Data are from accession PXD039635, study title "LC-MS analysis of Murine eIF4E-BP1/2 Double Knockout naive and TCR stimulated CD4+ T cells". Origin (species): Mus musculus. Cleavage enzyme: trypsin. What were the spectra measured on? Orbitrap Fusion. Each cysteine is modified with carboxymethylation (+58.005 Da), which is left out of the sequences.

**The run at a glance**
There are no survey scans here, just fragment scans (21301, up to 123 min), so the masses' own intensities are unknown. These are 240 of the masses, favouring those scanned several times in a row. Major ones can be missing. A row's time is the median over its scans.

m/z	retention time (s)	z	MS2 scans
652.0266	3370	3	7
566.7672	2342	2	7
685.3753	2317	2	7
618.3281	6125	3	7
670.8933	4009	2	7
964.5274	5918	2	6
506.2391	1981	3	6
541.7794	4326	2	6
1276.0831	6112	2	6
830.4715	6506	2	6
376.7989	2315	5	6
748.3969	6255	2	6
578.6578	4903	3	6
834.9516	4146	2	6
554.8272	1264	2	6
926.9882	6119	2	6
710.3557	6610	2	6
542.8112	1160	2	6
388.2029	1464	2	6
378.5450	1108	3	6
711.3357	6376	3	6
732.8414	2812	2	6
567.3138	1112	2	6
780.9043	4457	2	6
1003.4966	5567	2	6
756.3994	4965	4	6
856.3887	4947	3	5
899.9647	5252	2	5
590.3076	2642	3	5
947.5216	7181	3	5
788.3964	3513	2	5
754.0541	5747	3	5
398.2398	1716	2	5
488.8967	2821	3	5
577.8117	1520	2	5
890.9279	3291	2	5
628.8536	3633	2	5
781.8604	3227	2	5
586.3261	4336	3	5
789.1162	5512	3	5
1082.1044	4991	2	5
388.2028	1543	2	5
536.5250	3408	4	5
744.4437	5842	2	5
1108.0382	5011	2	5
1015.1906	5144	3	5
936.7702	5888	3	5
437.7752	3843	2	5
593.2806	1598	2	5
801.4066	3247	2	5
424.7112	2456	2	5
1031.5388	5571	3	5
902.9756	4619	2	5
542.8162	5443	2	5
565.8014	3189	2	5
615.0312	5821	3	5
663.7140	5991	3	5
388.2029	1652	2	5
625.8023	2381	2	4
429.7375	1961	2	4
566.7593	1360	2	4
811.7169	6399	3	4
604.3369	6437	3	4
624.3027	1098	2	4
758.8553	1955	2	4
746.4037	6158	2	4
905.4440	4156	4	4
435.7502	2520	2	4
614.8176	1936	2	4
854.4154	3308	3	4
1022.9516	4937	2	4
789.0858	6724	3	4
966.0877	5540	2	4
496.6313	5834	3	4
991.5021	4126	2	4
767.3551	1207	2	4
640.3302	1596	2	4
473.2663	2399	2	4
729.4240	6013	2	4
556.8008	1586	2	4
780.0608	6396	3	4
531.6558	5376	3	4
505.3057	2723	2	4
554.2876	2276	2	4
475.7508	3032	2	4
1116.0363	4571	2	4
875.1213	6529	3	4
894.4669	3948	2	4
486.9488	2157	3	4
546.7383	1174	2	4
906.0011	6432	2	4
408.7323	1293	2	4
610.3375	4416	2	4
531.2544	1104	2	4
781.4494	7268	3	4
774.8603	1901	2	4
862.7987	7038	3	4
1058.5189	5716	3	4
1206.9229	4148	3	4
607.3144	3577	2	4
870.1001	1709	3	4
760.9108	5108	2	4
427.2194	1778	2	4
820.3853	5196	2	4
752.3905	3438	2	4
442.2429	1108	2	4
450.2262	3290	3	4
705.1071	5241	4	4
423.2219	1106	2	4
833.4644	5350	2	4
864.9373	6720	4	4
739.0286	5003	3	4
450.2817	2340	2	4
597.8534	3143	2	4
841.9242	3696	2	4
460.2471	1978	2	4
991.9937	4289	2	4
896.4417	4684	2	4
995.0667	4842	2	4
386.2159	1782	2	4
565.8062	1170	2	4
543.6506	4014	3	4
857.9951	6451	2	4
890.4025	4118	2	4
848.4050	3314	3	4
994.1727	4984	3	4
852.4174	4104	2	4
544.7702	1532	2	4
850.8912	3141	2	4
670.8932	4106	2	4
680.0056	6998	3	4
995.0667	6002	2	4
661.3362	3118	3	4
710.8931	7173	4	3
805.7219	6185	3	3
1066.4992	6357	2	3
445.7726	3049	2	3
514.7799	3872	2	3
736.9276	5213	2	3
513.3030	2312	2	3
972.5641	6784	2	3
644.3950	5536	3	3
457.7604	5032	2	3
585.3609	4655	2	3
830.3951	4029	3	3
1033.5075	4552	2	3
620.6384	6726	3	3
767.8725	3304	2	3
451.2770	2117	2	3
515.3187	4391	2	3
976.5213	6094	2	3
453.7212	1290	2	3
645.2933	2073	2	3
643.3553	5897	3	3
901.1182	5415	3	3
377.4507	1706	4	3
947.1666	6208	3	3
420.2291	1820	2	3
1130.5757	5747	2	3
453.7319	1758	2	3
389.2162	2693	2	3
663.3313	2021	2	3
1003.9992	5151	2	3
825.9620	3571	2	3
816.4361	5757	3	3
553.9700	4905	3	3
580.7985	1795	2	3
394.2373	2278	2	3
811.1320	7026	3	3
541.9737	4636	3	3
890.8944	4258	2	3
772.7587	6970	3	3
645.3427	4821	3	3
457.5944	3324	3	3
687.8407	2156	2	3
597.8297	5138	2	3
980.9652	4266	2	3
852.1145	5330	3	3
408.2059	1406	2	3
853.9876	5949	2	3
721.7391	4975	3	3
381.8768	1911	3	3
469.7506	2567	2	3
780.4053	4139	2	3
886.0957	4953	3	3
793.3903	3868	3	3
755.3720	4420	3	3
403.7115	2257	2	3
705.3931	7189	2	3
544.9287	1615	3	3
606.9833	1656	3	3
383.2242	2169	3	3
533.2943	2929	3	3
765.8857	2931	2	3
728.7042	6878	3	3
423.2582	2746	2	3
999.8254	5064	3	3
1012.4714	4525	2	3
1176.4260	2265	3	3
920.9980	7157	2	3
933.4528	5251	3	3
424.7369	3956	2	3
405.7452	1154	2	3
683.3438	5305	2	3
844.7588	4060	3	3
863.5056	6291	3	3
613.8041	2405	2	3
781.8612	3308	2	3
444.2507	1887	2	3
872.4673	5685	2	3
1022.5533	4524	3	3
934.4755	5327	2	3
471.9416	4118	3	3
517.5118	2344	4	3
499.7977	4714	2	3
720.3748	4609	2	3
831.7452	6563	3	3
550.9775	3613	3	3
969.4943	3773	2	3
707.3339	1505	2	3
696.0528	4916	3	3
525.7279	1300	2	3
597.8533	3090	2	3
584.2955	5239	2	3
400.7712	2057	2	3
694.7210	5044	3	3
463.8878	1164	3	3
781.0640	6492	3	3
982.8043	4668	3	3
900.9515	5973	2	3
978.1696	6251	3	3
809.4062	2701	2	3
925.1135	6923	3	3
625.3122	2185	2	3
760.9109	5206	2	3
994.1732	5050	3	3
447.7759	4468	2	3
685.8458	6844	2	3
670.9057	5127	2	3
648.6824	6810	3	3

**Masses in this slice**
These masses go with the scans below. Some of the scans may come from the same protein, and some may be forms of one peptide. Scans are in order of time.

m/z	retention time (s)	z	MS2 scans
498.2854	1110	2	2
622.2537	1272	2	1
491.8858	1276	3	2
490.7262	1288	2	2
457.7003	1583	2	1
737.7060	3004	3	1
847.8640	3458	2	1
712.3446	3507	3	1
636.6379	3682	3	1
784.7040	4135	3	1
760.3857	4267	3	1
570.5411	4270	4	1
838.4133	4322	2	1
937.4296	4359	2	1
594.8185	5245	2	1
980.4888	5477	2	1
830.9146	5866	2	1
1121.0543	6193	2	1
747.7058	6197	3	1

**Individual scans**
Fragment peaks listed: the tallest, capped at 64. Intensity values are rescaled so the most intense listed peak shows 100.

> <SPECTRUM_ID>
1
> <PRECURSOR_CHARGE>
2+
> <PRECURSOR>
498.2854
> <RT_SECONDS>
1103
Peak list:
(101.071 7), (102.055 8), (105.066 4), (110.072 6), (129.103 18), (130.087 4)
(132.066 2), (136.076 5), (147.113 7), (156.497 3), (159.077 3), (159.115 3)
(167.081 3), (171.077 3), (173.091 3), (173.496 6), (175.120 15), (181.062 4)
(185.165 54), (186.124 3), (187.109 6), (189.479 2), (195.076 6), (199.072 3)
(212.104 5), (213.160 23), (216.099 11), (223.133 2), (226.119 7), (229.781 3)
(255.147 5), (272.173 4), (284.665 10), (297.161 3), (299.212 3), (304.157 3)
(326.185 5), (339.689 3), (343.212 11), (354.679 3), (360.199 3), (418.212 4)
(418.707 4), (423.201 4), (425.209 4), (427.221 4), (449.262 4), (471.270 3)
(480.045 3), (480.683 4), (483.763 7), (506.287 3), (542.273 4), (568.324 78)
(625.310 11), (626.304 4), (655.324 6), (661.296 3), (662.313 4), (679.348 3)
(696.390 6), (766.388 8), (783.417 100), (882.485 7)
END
Identified fragments: 175.120 (y1 +R), 343.212 (y3 +PA), 471.270 (y4 +Q), 568.324 (y5 +P), 284.665 (y5++), 696.390 (y6 +Q), 783.417 (y7 +S), 882.485 (y8 +V), 213.160 (b2 +IV), 326.185 (y3-NH3), 679.348 (y6-NH3), 766.388 (y7-NH3), 185.165 (a2), 159.115 (int. VS-CO), 187.109 (int. VS), 216.099 (int. SQ), 226.119 (int. QP), 101.071 (Imm-Q)
Interpretation: IVSQPQPAR, probability 0.98

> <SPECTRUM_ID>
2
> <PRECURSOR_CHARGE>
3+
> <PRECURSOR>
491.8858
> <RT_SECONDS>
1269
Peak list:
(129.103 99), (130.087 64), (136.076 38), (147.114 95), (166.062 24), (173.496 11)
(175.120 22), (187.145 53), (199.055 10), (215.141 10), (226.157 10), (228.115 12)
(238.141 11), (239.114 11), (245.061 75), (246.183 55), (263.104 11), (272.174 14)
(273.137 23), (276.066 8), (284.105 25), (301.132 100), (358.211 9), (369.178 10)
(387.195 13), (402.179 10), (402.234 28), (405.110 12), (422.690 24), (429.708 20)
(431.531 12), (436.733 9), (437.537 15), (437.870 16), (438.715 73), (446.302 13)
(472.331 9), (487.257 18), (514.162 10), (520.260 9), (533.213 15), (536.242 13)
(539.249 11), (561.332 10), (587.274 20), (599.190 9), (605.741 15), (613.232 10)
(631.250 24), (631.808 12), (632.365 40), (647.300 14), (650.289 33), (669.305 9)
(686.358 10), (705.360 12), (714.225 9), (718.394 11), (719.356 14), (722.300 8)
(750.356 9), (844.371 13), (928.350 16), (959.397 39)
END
Identified fragments: 147.114 (y1 +K), 246.183 (y2 +V), 536.242 (y4 +CE), 650.289 (y5 +N), 844.371 (y7 +GH), 422.690 (y7++), 959.397 (y8 +N[Deamidated]), 587.274 (y10++ +TI), 437.537 (y11+++ +H), 301.132 (b2 +YH), 402.179 (b3 +T), 129.103 (y1-H2O), 130.087 (y1-NH3), 669.305 (b6-H2O), 605.741 (b10-H2O++), 273.137 (a2), 405.110 (int. NCE), 136.076 (Imm-Y), 437.870 (y11+++ isotope)
Interpretation: YHTIN[Deamidated]GHNCEVK, probability 0.99

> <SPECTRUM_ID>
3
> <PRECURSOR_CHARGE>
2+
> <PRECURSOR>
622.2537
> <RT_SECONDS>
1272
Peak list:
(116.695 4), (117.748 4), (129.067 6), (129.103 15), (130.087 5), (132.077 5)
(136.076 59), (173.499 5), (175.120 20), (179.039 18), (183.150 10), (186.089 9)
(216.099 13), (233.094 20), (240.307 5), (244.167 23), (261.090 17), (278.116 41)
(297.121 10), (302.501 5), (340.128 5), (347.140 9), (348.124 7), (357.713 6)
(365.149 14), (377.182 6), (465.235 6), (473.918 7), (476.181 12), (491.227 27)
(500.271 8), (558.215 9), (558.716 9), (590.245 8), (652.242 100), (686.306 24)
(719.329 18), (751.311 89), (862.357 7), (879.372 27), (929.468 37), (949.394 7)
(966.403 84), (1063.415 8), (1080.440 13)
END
Identified fragments: 175.120 (y1 +R), 377.182 (y3 +SD), 491.227 (y5 +GG), 652.242 (y6 +C), 751.311 (y7 +V), 879.372 (y8 +Q), 966.403 (y9 +S), 1080.440 (y10 +N), 278.116 (b2 +YN), 365.149 (b3 +S), 1063.415 (y10-NH3), 261.090 (b2-NH3), 347.140 (b3-H2O), 348.124 (b3-NH3), 476.181 (b4-NH3), 216.099 (int. SQ), 136.076 (Imm-Y)
Interpretation: YNSQVCGGSDR, probability 0.99

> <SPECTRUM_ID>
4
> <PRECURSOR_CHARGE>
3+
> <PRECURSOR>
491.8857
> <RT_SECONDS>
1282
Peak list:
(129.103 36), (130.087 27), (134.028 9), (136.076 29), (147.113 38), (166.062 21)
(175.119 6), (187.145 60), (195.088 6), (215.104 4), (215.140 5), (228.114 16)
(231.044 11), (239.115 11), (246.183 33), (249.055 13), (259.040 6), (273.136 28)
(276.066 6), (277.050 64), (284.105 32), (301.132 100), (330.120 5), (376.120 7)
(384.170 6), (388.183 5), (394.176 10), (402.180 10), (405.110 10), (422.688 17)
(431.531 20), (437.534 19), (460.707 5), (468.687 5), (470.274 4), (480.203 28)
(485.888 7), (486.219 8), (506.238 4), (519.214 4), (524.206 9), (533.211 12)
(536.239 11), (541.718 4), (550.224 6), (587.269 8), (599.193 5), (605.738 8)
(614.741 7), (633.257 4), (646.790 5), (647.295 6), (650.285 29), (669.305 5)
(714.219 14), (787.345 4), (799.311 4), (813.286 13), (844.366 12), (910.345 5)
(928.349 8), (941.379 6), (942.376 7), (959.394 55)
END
The same precursor as scan 2 and at about the same time. The peaks in common include that scan's y2, y4, y5, y7, y7++, y8, y10++ and y11+++.
Identified fragments: 147.113 (y1 +K), 246.183 (y2 +V), 536.239 (y4 +CE), 650.285 (y5 +N), 787.345 (y6 +H), 394.176 (y6++), 844.366 (y7 +G), 422.688 (y7++), 959.394 (y8 +N[Deamidated]), 480.203 (y8++), 587.269 (y10++ +TI), 437.534 (y11+++ +H), 301.132 (b2 +YH), 402.180 (b3 +T), 550.224 (b9++), 614.741 (b10++ +E), 129.103 (y1-H2O), 130.087 (y1-NH3), 519.214 (y4-NH3), 633.257 (y5-NH3), 941.379 (y8-H2O), 942.376 (y8-NH3), 646.790 (y11-H2O++), 384.170 (b3-H2O), 669.305 (b6-H2O), 460.707 (b8-H2O++), 605.738 (b10-H2O++), 273.136 (a2), 485.888 (p-H2O+++), 187.145 (int. TI-CO), 195.088 (int. GH), 215.140 (int. TI), 239.115 (int. HT), 276.066 (int. NC), 405.110 (int. NCE), 136.076 (Imm-Y), 486.219 (p-H2O+++ isotope), 647.295 (y11-H2O++ isotope)
Interpretation: YHTIN[Deamidated]GHNCEVK, probability 0.99

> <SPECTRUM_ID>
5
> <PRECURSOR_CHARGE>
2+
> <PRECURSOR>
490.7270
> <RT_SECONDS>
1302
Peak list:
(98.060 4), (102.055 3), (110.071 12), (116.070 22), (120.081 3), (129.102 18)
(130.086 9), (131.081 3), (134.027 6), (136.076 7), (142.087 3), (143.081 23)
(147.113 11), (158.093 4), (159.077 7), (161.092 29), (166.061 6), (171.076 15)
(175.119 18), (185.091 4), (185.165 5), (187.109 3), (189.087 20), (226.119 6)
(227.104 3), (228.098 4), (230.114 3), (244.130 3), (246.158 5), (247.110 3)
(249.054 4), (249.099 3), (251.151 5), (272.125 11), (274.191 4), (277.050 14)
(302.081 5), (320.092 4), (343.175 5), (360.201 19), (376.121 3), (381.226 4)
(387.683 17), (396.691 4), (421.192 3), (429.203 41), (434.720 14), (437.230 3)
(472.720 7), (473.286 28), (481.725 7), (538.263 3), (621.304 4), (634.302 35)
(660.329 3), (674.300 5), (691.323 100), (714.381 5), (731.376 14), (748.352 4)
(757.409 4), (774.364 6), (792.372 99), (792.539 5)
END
Identified fragments: 175.119 (y1 +R), 246.158 (y2 +A), 360.201 (y3 +N), 473.286 (y4 +L), 634.302 (y5 +C), 691.323 (y6 +G), 792.372 (y7 +T), 396.691 (y7++), 189.087 (b2 +ST), 158.093 (y1-NH3), 343.175 (y3-NH3), 674.300 (y6-NH3), 774.364 (y7-H2O), 387.683 (y7-H2O++), 171.076 (b2-H2O), 272.125 (b3-H2O), 161.092 (a2), 481.725 (p-H2O++), 131.081 (int. TG-CO), 159.077 (int. TG), 302.081 (int. TGC-H2O), 320.092 (int. TGC)
Interpretation: STTGCLNAR, probability 0.99

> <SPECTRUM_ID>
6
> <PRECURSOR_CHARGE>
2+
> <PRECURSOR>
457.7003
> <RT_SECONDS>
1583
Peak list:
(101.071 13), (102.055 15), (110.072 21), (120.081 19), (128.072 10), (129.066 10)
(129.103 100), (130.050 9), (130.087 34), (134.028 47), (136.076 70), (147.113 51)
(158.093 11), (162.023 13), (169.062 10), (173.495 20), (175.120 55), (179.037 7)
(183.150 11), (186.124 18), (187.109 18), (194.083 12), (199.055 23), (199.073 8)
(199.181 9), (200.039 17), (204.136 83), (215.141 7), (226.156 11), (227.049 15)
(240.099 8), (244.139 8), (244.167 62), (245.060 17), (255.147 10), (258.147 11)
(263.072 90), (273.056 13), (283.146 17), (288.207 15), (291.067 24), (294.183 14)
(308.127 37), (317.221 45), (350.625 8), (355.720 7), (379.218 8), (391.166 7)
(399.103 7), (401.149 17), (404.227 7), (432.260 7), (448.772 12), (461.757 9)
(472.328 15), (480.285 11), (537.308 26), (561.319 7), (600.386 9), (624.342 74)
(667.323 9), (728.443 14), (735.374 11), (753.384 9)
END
Identified fragments: 147.113 (y1 +K), 204.136 (y2 +G), 317.221 (y3 +I), 480.285 (y4 +Y), 537.308 (y5 +G), 624.342 (y6 +S), 753.384 (y7 +E), 291.067 (b2 +CE), 129.103 (y1-H2O), 130.087 (y1-NH3), 186.124 (y2-H2O), 187.109 (y2-NH3), 735.374 (y7-H2O), 273.056 (b2-H2O), 134.028 (a1), 263.072 (a2), 308.127 (int. SGY), 102.055 (Imm-E), 136.076 (Imm-Y)
Interpretation: CESGYIGK, probability 0.99

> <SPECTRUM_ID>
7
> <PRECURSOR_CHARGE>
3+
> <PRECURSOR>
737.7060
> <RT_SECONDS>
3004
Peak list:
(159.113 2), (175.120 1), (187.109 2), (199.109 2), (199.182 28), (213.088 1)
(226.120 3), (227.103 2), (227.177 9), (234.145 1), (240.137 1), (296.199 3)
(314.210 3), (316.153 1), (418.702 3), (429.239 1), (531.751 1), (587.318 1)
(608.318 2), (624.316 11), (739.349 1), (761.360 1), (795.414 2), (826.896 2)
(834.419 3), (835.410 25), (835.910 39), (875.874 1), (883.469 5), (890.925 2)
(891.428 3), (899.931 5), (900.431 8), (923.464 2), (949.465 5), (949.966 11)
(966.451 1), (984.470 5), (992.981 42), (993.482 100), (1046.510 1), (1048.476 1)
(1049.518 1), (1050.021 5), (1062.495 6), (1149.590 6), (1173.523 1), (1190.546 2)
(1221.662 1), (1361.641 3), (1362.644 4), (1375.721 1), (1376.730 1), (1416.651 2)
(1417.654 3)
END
Identified fragments: 175.120 (y1 +R), 624.316 (y5), 739.349 (y6 +D), 418.702 (y7++ +P), 1062.495 (y9 +PE), 531.751 (y9++), 1190.546 (y10 +Q), 1416.651 (y12 +PE), 835.410 (y14++ +PR), 899.931 (y15++ +E), 949.465 (y16++ +V), 992.981 (y17++ +S), 1049.518 (y18++ +I), 227.177 (b2 +LI), 314.210 (b3 +S), 1173.523 (y10-NH3), 826.896 (y14-NH3++), 890.925 (y15-H2O++), 984.470 (y17-NH3++), 296.199 (b3-H2O), 923.464 (b16-NH3++), 199.182 (a2), 159.113 (int. SV-CO), 187.109 (int. SV), 199.109 (int. EP-CO), 213.088 (int. PD), 226.120 (int. QP), 227.103 (int. EP), 316.153 (int. SVE), 429.239 (int. ISVE), 608.318 (int. PRPEQ), 835.910 (y14++ isotope), 891.428 (y15-H2O++ isotope), 900.431 (y15++ isotope), 1417.654 (y12 isotope)
Interpretation: LISVEPRPEQPEPDFQSSR, probability 0.99

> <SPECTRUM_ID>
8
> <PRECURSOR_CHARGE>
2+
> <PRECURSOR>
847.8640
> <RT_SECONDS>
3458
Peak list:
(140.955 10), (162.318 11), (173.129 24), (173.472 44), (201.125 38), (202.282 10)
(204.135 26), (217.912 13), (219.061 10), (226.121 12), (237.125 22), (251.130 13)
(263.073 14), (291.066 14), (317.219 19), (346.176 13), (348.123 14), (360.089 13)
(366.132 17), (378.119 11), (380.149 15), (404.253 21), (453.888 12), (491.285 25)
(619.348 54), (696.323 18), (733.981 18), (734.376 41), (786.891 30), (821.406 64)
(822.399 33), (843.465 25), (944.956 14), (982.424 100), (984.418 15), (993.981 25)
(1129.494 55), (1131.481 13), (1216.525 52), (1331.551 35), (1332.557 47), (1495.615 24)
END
Identified fragments: 204.135 (y2 +GK), 317.219 (y3 +I), 404.253 (y4 +S), 491.285 (y5 +S), 619.348 (y7 +GA), 734.376 (y8 +N[Deamidated]), 821.406 (y9 +S), 982.424 (y10 +C), 1129.494 (y11 +F), 1216.525 (y12 +S), 1331.551 (y13 +D), 201.125 (b2 +VT), 346.176 (b3-H2O), 173.129 (a2), 348.123 (int. YDS-H2O), 366.132 (int. YDS), 380.149 (int. TYD), 1332.557 (y13 isotope)
Interpretation: VTYDSFCSN[Deamidated]GASSIGK, probability 0.99

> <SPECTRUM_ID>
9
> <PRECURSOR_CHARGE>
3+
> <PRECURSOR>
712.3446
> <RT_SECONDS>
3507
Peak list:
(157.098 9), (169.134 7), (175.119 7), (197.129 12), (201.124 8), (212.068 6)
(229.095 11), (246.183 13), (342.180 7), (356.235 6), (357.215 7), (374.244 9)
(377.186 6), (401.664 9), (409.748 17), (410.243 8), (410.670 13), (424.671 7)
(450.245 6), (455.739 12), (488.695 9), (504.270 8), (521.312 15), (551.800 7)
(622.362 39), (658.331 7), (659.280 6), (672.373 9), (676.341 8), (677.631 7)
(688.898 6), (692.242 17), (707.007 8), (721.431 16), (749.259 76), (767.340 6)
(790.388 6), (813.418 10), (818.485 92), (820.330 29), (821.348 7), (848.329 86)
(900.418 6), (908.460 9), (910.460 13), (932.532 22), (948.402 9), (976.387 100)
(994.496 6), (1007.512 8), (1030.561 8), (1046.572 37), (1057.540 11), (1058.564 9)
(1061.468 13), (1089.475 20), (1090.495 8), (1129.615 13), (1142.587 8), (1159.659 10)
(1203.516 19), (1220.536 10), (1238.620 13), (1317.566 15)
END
Identified fragments: 246.183 (y2 +VK), 374.244 (y3 +Q), 521.312 (y4 +F), 622.362 (y5 +T), 721.431 (y6 +V), 818.485 (y7 +P), 409.748 (y7++), 932.532 (y8 +N), 1046.572 (y9 +N), 1159.659 (y10 +I), 692.242 (b6), 749.259 (b7 +G), 848.329 (b8 +V), 424.671 (b8++), 976.387 (b9 +Q), 488.695 (b9++), 1089.475 (b10 +I), 1203.516 (b11 +N), 1317.566 (b12 +N), 659.280 (b12++), 356.235 (y3-H2O), 357.215 (y3-NH3), 820.330 (a8), 157.098 (int. GV), 169.134 (int. PV-CO), 197.129 (int. PV), 201.124 (int. VT), 229.095 (int. NN), 342.180 (int. INN), 377.186 (int. TFQ), 672.373 (int. PVTFQV)
Interpretation: SRGDCDGVQINNPVTFQVK, probability 0.99

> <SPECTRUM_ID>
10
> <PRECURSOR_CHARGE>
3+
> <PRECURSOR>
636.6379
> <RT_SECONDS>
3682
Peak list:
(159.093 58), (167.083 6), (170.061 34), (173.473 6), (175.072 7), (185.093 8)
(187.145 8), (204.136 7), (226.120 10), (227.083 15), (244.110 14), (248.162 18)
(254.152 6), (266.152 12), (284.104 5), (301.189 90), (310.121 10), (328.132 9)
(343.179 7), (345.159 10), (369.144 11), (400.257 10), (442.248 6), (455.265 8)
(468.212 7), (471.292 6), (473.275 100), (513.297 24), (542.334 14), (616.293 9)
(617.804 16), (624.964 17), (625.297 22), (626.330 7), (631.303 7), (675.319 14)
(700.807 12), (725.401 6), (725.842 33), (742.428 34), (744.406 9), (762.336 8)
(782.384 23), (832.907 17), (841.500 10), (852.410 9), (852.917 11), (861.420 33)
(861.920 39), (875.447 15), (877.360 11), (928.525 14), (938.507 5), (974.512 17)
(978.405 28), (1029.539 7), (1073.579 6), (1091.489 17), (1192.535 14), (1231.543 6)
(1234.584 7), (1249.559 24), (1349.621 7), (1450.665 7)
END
Identified fragments: 248.162 (y2 +TK), 473.275 (y4 +PQ), 744.406 (y6 +RD), 875.447 (y7 +M), 974.512 (y8 +V), 1073.579 (y9 +V), 617.804 (y10++ +C), 1349.621 (y11 +D), 675.319 (y11++), 1450.665 (y12 +T), 725.842 (y12++), 782.384 (y13++ +L), 832.907 (y14++ +T), 861.420 (y15++ +G), 244.110 (b2 +WG), 345.159 (b3 +T), 455.265 (y4-H2O), 852.410 (y15-H2O++), 226.120 (int. PQ), 159.093 (Imm-W), 852.917 (y15-H2O++ isotope), 861.920 (y15++ isotope)
Interpretation: WGTLTDCVVMRDPQTK, probability 0.99

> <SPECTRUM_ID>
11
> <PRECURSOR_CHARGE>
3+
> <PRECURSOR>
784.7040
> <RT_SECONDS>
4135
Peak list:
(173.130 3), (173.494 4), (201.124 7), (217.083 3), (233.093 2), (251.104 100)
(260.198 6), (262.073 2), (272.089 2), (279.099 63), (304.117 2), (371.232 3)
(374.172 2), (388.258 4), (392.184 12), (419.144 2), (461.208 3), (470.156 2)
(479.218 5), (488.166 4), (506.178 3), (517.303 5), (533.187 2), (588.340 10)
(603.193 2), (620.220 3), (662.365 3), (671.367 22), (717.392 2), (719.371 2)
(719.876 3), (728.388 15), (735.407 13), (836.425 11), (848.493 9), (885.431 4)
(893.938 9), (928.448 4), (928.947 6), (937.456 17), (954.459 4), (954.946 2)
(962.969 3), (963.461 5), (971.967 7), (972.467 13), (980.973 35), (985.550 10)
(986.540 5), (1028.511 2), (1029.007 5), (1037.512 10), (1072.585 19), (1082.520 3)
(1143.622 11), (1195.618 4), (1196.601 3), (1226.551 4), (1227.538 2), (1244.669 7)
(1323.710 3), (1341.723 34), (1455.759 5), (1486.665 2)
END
Identified fragments: 260.198 (y2 +LK), 388.258 (y3 +Q), 517.303 (y4 +E), 588.340 (y5 +A), 735.407 (y6 +F), 848.493 (y7 +L), 985.550 (y8 +H), 1072.585 (y9 +S), 1143.622 (y10 +A), 1244.669 (y11 +T), 1341.723 (y12 +P), 671.367 (y12++), 1455.759 (y13 +N), 728.388 (y13++), 836.425 (y15++ +TD), 893.938 (y16++ +D), 937.456 (y17++ +S), 980.973 (y18++ +S), 1037.512 (y19++ +L), 279.099 (b2 +DY), 392.184 (b3 +L), 479.218 (b4 +S), 371.232 (y3-NH3), 717.392 (y6-H2O), 1323.710 (y12-H2O), 662.365 (y12-H2O++), 719.876 (y13-NH3++), 885.431 (y16-NH3++), 928.448 (y17-H2O++), 928.947 (y17-NH3++), 971.967 (y18-H2O++), 972.467 (y18-NH3++), 1028.511 (y19-H2O++), 1029.007 (y19-NH3++), 374.172 (b3-H2O), 461.208 (b4-H2O), 251.104 (a2), 173.130 (int. LS-CO), 201.124 (int. LS), 217.083 (int. DT), 304.117 (int. SDT), 419.144 (int. SDTD)
Interpretation: DYLSSDTDNPTASHLFAEQLK, probability 0.99

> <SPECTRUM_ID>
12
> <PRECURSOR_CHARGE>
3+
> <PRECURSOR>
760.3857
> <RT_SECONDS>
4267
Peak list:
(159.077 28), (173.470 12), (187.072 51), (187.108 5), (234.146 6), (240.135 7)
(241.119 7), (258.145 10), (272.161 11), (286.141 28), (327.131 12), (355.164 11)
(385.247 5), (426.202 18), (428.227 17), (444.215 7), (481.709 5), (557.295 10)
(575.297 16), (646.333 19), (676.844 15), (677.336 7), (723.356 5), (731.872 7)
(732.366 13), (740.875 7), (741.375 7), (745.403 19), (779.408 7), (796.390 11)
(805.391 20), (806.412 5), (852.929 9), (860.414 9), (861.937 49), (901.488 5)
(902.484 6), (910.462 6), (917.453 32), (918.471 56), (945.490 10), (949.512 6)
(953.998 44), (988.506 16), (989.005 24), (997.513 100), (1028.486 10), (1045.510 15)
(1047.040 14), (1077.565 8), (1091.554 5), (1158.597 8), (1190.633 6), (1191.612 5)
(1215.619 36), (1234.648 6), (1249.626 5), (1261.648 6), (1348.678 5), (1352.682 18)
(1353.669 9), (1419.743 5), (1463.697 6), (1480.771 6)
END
Identified fragments: 234.146 (y2 +SK), 428.227 (y4 +GH), 575.297 (y5 +F), 646.333 (y6 +A), 745.403 (y7 +V), 917.453 (y9 +GD), 1045.510 (y10 +Q), 1158.597 (y11 +L), 1215.619 (y12 +G), 1352.682 (y13 +H), 676.844 (y13++), 740.875 (y14++ +Q), 805.391 (y15++ +E), 861.937 (y16++ +L), 918.471 (y17++ +L), 953.998 (y18++ +A), 997.513 (y19++ +S), 1047.040 (y20++ +V), 187.072 (b2 +DA), 286.141 (b3 +V), 444.215 (b5 +SA), 557.295 (b6 +L), 1234.648 (b12), 852.929 (b17++), 1028.486 (y10-NH3), 1463.697 (y14-NH3), 731.872 (y14-H2O++), 796.390 (y15-H2O++), 945.490 (y18-NH3++), 988.506 (y19-H2O++), 989.005 (y19-NH3++), 355.164 (b4-H2O), 426.202 (b5-H2O), 910.462 (b9-NH3), 159.077 (a2), 258.145 (a3), 187.108 (int. VS), 272.161 (int. SAL), 385.247 (int. SALL), 741.375 (y14++ isotope)
Interpretation: DAVSALLEQHGLQGDVAFGHSK, probability 0.99

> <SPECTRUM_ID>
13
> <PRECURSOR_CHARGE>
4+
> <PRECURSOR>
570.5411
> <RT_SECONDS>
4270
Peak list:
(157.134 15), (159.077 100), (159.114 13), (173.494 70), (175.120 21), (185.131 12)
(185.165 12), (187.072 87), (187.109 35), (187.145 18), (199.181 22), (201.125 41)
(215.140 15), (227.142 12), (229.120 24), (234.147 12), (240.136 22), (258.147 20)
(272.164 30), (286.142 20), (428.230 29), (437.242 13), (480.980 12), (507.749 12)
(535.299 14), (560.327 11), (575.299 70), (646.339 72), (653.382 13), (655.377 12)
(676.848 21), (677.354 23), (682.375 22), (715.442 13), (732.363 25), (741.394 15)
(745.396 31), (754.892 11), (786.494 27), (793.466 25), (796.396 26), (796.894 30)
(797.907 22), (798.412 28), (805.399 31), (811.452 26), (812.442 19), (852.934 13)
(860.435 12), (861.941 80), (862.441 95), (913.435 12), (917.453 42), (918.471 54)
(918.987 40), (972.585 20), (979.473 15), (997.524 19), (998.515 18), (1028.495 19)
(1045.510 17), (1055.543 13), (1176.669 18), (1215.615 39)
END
The same neutral mass as scan 12, at another charge and at about the same time. Recurring here: that scan's y9, y10, y12, y13++, y15++, y16++, y17++ and y19++.
Identified fragments: 234.147 (y2 +SK), 428.230 (y4 +GH), 575.299 (y5 +F), 646.339 (y6 +A), 745.396 (y7 +V), 860.435 (y8 +D), 917.453 (y9 +G), 1045.510 (y10 +Q), 1215.615 (y12 +GL), 676.848 (y13++ +H), 805.399 (y15++ +EQ), 861.941 (y16++ +L), 918.471 (y17++ +L), 997.524 (y19++ +SA), 187.072 (b2 +DA), 286.142 (b3 +V), 852.934 (b17++), 1028.495 (y10-NH3), 732.363 (y14-NH3++), 796.396 (y15-H2O++), 796.894 (y15-NH3++), 159.077 (a2), 258.147 (a3), 157.134 (int. AL-CO), 159.114 (int. VS-CO), 185.131 (int. AL), 187.109 (int. VS), 272.164 (int. SAL), 677.354 (y13++ isotope), 862.441 (y16++ isotope)
Interpretation: DAVSALLEQHGLQGDVAFGHSK, probability 0.99

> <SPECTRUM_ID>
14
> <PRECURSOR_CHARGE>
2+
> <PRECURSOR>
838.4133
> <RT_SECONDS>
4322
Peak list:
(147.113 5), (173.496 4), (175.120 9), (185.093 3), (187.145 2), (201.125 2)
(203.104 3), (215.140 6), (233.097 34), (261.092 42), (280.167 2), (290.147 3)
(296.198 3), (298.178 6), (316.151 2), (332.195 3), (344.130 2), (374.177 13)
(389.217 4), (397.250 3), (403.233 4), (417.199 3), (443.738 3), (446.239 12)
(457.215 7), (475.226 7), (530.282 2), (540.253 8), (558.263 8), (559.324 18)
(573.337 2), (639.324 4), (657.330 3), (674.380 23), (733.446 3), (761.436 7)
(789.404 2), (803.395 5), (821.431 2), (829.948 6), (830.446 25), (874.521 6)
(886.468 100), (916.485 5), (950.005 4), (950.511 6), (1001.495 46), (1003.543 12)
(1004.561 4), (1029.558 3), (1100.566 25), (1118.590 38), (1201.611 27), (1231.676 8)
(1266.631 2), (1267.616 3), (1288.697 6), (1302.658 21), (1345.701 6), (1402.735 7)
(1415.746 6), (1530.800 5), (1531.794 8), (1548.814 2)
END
Identified fragments: 175.120 (y1 +R), 290.147 (y2 +D), 403.233 (y3 +I), 573.337 (y5 +GI), 674.380 (y6 +T), 886.468 (y8 +PD), 443.738 (y8++), 1001.495 (y9 +D), 1100.566 (y10 +V), 1201.611 (y11 +T), 1302.658 (y12 +T), 1415.746 (y13 +L), 261.092 (b2 +CV), 374.177 (b3 +L), 475.226 (b4 +T), 457.215 (b4-H2O), 558.263 (b5-H2O), 657.330 (b6-H2O), 233.097 (a2), 185.093 (int. TT-H2O), 187.145 (int. LT-CO), 201.125 (int. TV), 203.104 (int. TT), 215.140 (int. LT), 316.151 (int. TVD), 417.199 (int. TTVD)
Interpretation: CVLTTVDPDTGIIDR, probability 0.99
Further peaks fit a co-eluting peptide: RYTLNILEDIGGGQK, charge 2, m/z 838.95; its peaks: 147.113 (y1), 332.195 (y3), 389.217 (y4), 446.239 (y5), 559.324 (y6), 761.436 (b6), 803.395 (y8), 874.521 (b7), 916.485 (y9), 1029.558 (y10), 1118.590 (b9), 1231.676 (b10), 1288.697 (b11), 1402.735 (b13), 1530.800 (b14)

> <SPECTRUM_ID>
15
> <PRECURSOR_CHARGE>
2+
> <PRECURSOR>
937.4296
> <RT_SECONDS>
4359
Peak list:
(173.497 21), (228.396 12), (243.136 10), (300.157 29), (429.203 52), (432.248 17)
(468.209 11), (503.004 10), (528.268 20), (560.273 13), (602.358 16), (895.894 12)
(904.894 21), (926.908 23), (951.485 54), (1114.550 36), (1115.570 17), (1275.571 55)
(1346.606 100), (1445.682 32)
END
Identified fragments: 432.248 (y4), 602.358 (y6 +GI), 951.485 (y9 +GYE), 1114.550 (y10 +Y), 1275.571 (y11 +C), 1346.606 (y12 +A), 1445.682 (y13 +V), 300.157 (b3 +ADI), 429.203 (b4 +E), 528.268 (b5 +V), 243.136 (int. IE)
Interpretation: ADIEVACYGYEGIDAVK, probability 0.99

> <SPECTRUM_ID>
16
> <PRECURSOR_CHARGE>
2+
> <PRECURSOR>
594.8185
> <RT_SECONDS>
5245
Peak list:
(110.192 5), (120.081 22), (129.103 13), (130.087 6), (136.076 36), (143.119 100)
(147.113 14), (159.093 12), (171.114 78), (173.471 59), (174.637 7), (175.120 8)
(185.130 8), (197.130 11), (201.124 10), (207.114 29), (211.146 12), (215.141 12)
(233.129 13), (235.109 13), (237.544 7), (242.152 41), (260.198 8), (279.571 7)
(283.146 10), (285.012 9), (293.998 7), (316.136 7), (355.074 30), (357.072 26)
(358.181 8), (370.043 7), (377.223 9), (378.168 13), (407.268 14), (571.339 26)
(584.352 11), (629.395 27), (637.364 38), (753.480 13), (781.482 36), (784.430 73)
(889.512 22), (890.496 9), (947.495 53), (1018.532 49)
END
Identified fragments: 147.113 (y1 +K), 260.198 (y2 +L), 407.268 (y3 +F), 637.364 (y5 +TE), 784.430 (y6 +F), 947.495 (y7 +Y), 1018.532 (y8 +A), 171.114 (b2 +GL), 242.152 (b3 +A), 129.103 (y1-H2O), 130.087 (y1-NH3), 143.119 (a2), 185.130 (int. LA), 207.114 (int. AY-CO), 235.109 (int. AY), 378.168 (int. FTE), 120.081 (Imm-F), 136.076 (Imm-Y)
Interpretation: GLAYFTEFLK, probability 0.99

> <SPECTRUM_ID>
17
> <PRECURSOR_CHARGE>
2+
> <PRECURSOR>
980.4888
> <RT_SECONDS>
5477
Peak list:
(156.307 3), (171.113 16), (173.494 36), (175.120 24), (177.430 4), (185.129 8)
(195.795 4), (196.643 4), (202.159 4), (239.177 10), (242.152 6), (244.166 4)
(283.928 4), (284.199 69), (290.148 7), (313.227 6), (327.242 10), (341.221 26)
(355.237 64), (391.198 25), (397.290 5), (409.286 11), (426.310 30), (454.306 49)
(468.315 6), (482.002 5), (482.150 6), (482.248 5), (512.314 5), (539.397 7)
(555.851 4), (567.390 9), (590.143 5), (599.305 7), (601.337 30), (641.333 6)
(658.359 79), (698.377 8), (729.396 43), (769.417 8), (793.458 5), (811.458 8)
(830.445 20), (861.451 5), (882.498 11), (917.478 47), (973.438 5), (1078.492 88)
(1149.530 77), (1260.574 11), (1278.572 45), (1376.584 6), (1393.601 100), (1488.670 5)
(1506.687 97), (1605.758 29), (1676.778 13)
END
Identified fragments: 175.120 (y1 +R), 290.148 (y2 +D), 391.198 (y3 +T), 601.337 (y5 +PI), 658.359 (y6 +G), 729.396 (y7 +A), 830.445 (y8 +T), 917.478 (y9 +S), 1078.492 (y10 +C), 1149.530 (y11 +A), 1278.572 (y12 +E), 1393.601 (y13 +D), 1506.687 (y14 +L), 1605.758 (y15 +V), 1676.778 (y16 +A), 171.113 (b2 +GI), 284.199 (b3 +L), 355.237 (b4 +A), 454.306 (b5 +V), 567.390 (b6 +L), 811.458 (b8 +DE), 882.498 (b9 +A), 641.333 (y6-NH3), 1260.574 (y12-H2O), 1376.584 (y13-NH3), 1488.670 (y14-H2O), 793.458 (b8-H2O), 327.242 (a4), 426.310 (a5), 539.397 (a6), 185.129 (int. LA)
Interpretation: GILAVLDEACSTAGPITDR, probability 0.99

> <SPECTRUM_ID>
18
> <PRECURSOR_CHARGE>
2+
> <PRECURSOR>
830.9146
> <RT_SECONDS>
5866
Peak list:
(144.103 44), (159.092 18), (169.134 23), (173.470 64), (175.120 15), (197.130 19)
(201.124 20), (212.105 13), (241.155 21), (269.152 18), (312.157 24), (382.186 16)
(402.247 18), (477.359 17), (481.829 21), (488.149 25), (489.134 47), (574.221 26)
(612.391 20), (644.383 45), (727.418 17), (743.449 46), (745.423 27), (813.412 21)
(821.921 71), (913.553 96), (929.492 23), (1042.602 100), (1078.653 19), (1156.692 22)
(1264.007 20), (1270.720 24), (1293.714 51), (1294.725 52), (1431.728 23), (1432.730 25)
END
Identified fragments: 175.120 (y1 +R), 402.247 (y3 +LN), 644.383 (y5 +EL), 743.449 (y6 +V), 913.553 (y8 +GL), 1042.602 (y9 +E), 1270.720 (y11 +DI), 1431.728 (y12 +C), 212.105 (b2-H2O), 488.149 (b4-H2O), 489.134 (b4-NH3), 821.921 (p-H2O++), 1432.730 (y12 isotope)
Interpretation: QTCDIEGLVELLNR, probability 0.99

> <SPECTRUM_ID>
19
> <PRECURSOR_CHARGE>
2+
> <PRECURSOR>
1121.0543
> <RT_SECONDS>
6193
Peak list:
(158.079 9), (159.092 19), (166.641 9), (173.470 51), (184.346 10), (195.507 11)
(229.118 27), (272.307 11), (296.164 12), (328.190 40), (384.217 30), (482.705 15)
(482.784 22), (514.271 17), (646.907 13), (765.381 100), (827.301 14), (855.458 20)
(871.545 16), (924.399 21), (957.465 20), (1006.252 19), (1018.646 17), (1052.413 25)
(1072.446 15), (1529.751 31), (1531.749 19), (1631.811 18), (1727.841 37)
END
Identified fragments: 924.399 (y7), 1529.751 (y13), 765.381 (y13++), 1727.841 (y15 +PT), 957.465 (y16++ +W), 229.118 (b2 +DL), 328.190 (b3 +V), 514.271 (b4 +W), 296.164 (int. PTP), 159.092 (Imm-W)
Interpretation: DLVWPTPPAVLQPFQDTCR, probability 0.90

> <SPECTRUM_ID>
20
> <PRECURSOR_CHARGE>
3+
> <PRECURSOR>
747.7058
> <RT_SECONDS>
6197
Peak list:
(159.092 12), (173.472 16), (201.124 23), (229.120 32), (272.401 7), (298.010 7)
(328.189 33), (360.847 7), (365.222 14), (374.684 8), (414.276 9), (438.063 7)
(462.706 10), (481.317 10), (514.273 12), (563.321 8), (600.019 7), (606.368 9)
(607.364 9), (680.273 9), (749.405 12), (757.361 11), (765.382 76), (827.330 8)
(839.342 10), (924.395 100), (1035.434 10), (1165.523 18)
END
Same neutral mass as scan 19, at another charge and at about the same time. Recurring here: scan 19's b2, b3, b4, y7 and y13++.
Identified fragments: 680.273 (y5), 827.330 (y6 +F), 924.395 (y7 +P), 462.706 (y7++), 1165.523 (y9 +LQ), 765.382 (y13++), 229.120 (b2 +DL), 328.189 (b3 +V), 514.273 (b4 +W), 1035.434 (y8-NH3), 201.124 (a2), 365.222 (int. PPAV), 563.321 (int. PTPPAV), 606.368 (int. PPAVLQ), 159.092 (Imm-W)
Interpretation: DLVWPTPPAVLQPFQDTCR, probability 0.90

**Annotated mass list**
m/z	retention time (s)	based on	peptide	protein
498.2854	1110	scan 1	IVSQPQPAR	Ccar1
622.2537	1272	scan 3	YNSQVCGGSDR	Itgb2
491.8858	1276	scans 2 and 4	YHTIN[Deamidated]GHNCEVK	Hnrnpa3
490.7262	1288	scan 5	STTGCLNAR	Itgb2
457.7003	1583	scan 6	CESGYIGK	Itgb2
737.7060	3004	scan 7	LISVEPRPEQPEPDFQSSR	Myo1g
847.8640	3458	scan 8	VTYDSFCSN[Deamidated]GASSIGK	Itgb2
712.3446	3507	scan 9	SRGDCDGVQINNPVTFQVK	Itgb2
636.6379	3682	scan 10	WGTLTDCVVMRDPQTK	Hnrnpa3
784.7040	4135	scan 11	DYLSSDTDNPTASHLFAEQLK	Myo1g
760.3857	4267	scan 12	DAVSALLEQHGLQGDVAFGHSK	Myo1g
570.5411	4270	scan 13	DAVSALLEQHGLQGDVAFGHSK	Myo1g
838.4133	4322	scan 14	CVLTTVDPDTGIIDR	Mtarc2
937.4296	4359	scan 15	ADIEVACYGYEGIDAVK	Eif2s1
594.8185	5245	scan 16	GLAYFTEFLK	Rgs14
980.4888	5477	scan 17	GILAVLDEACSTAGPITDR	Myo1g
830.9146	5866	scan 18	QTCDIEGLVELLNR	Rgs14
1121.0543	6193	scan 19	DLVWPTPPAVLQPFQDTCR	Myo1g
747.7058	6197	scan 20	DLVWPTPPAVLQPFQDTCR	Myo1g

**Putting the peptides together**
- Scans 2, 4 and 10: 2 peptides of Heterogeneous nuclear ribonucleoprotein A3 (Hnrnpa3, Q8BG05). These scans cover residues 58-73 and 188-199 of its 379 residues.
- Scans 3, 5, 6, 8 and 9: 5 peptides of Integrin beta-2 (Itgb2, P11835). These scans cover residues 381-415, 473-480, 545-555 and 579-587 of its 771 residues.
- Scans 7, 11, 12, 13, 17, 19 and 20: 5 peptides of Unconventional myosin-Ig (Myo1g, Q5SUA5). These scans cover residues 469-487, 675-696, 777-795, 844-864 and 996-1014 of its 1024 residues.
- Scans 16 and 18: 2 peptides of Regulator of G-protein signaling 14 (Rgs14, P97492). These scans cover residues 77-86 and 496-509 of its 547 residues.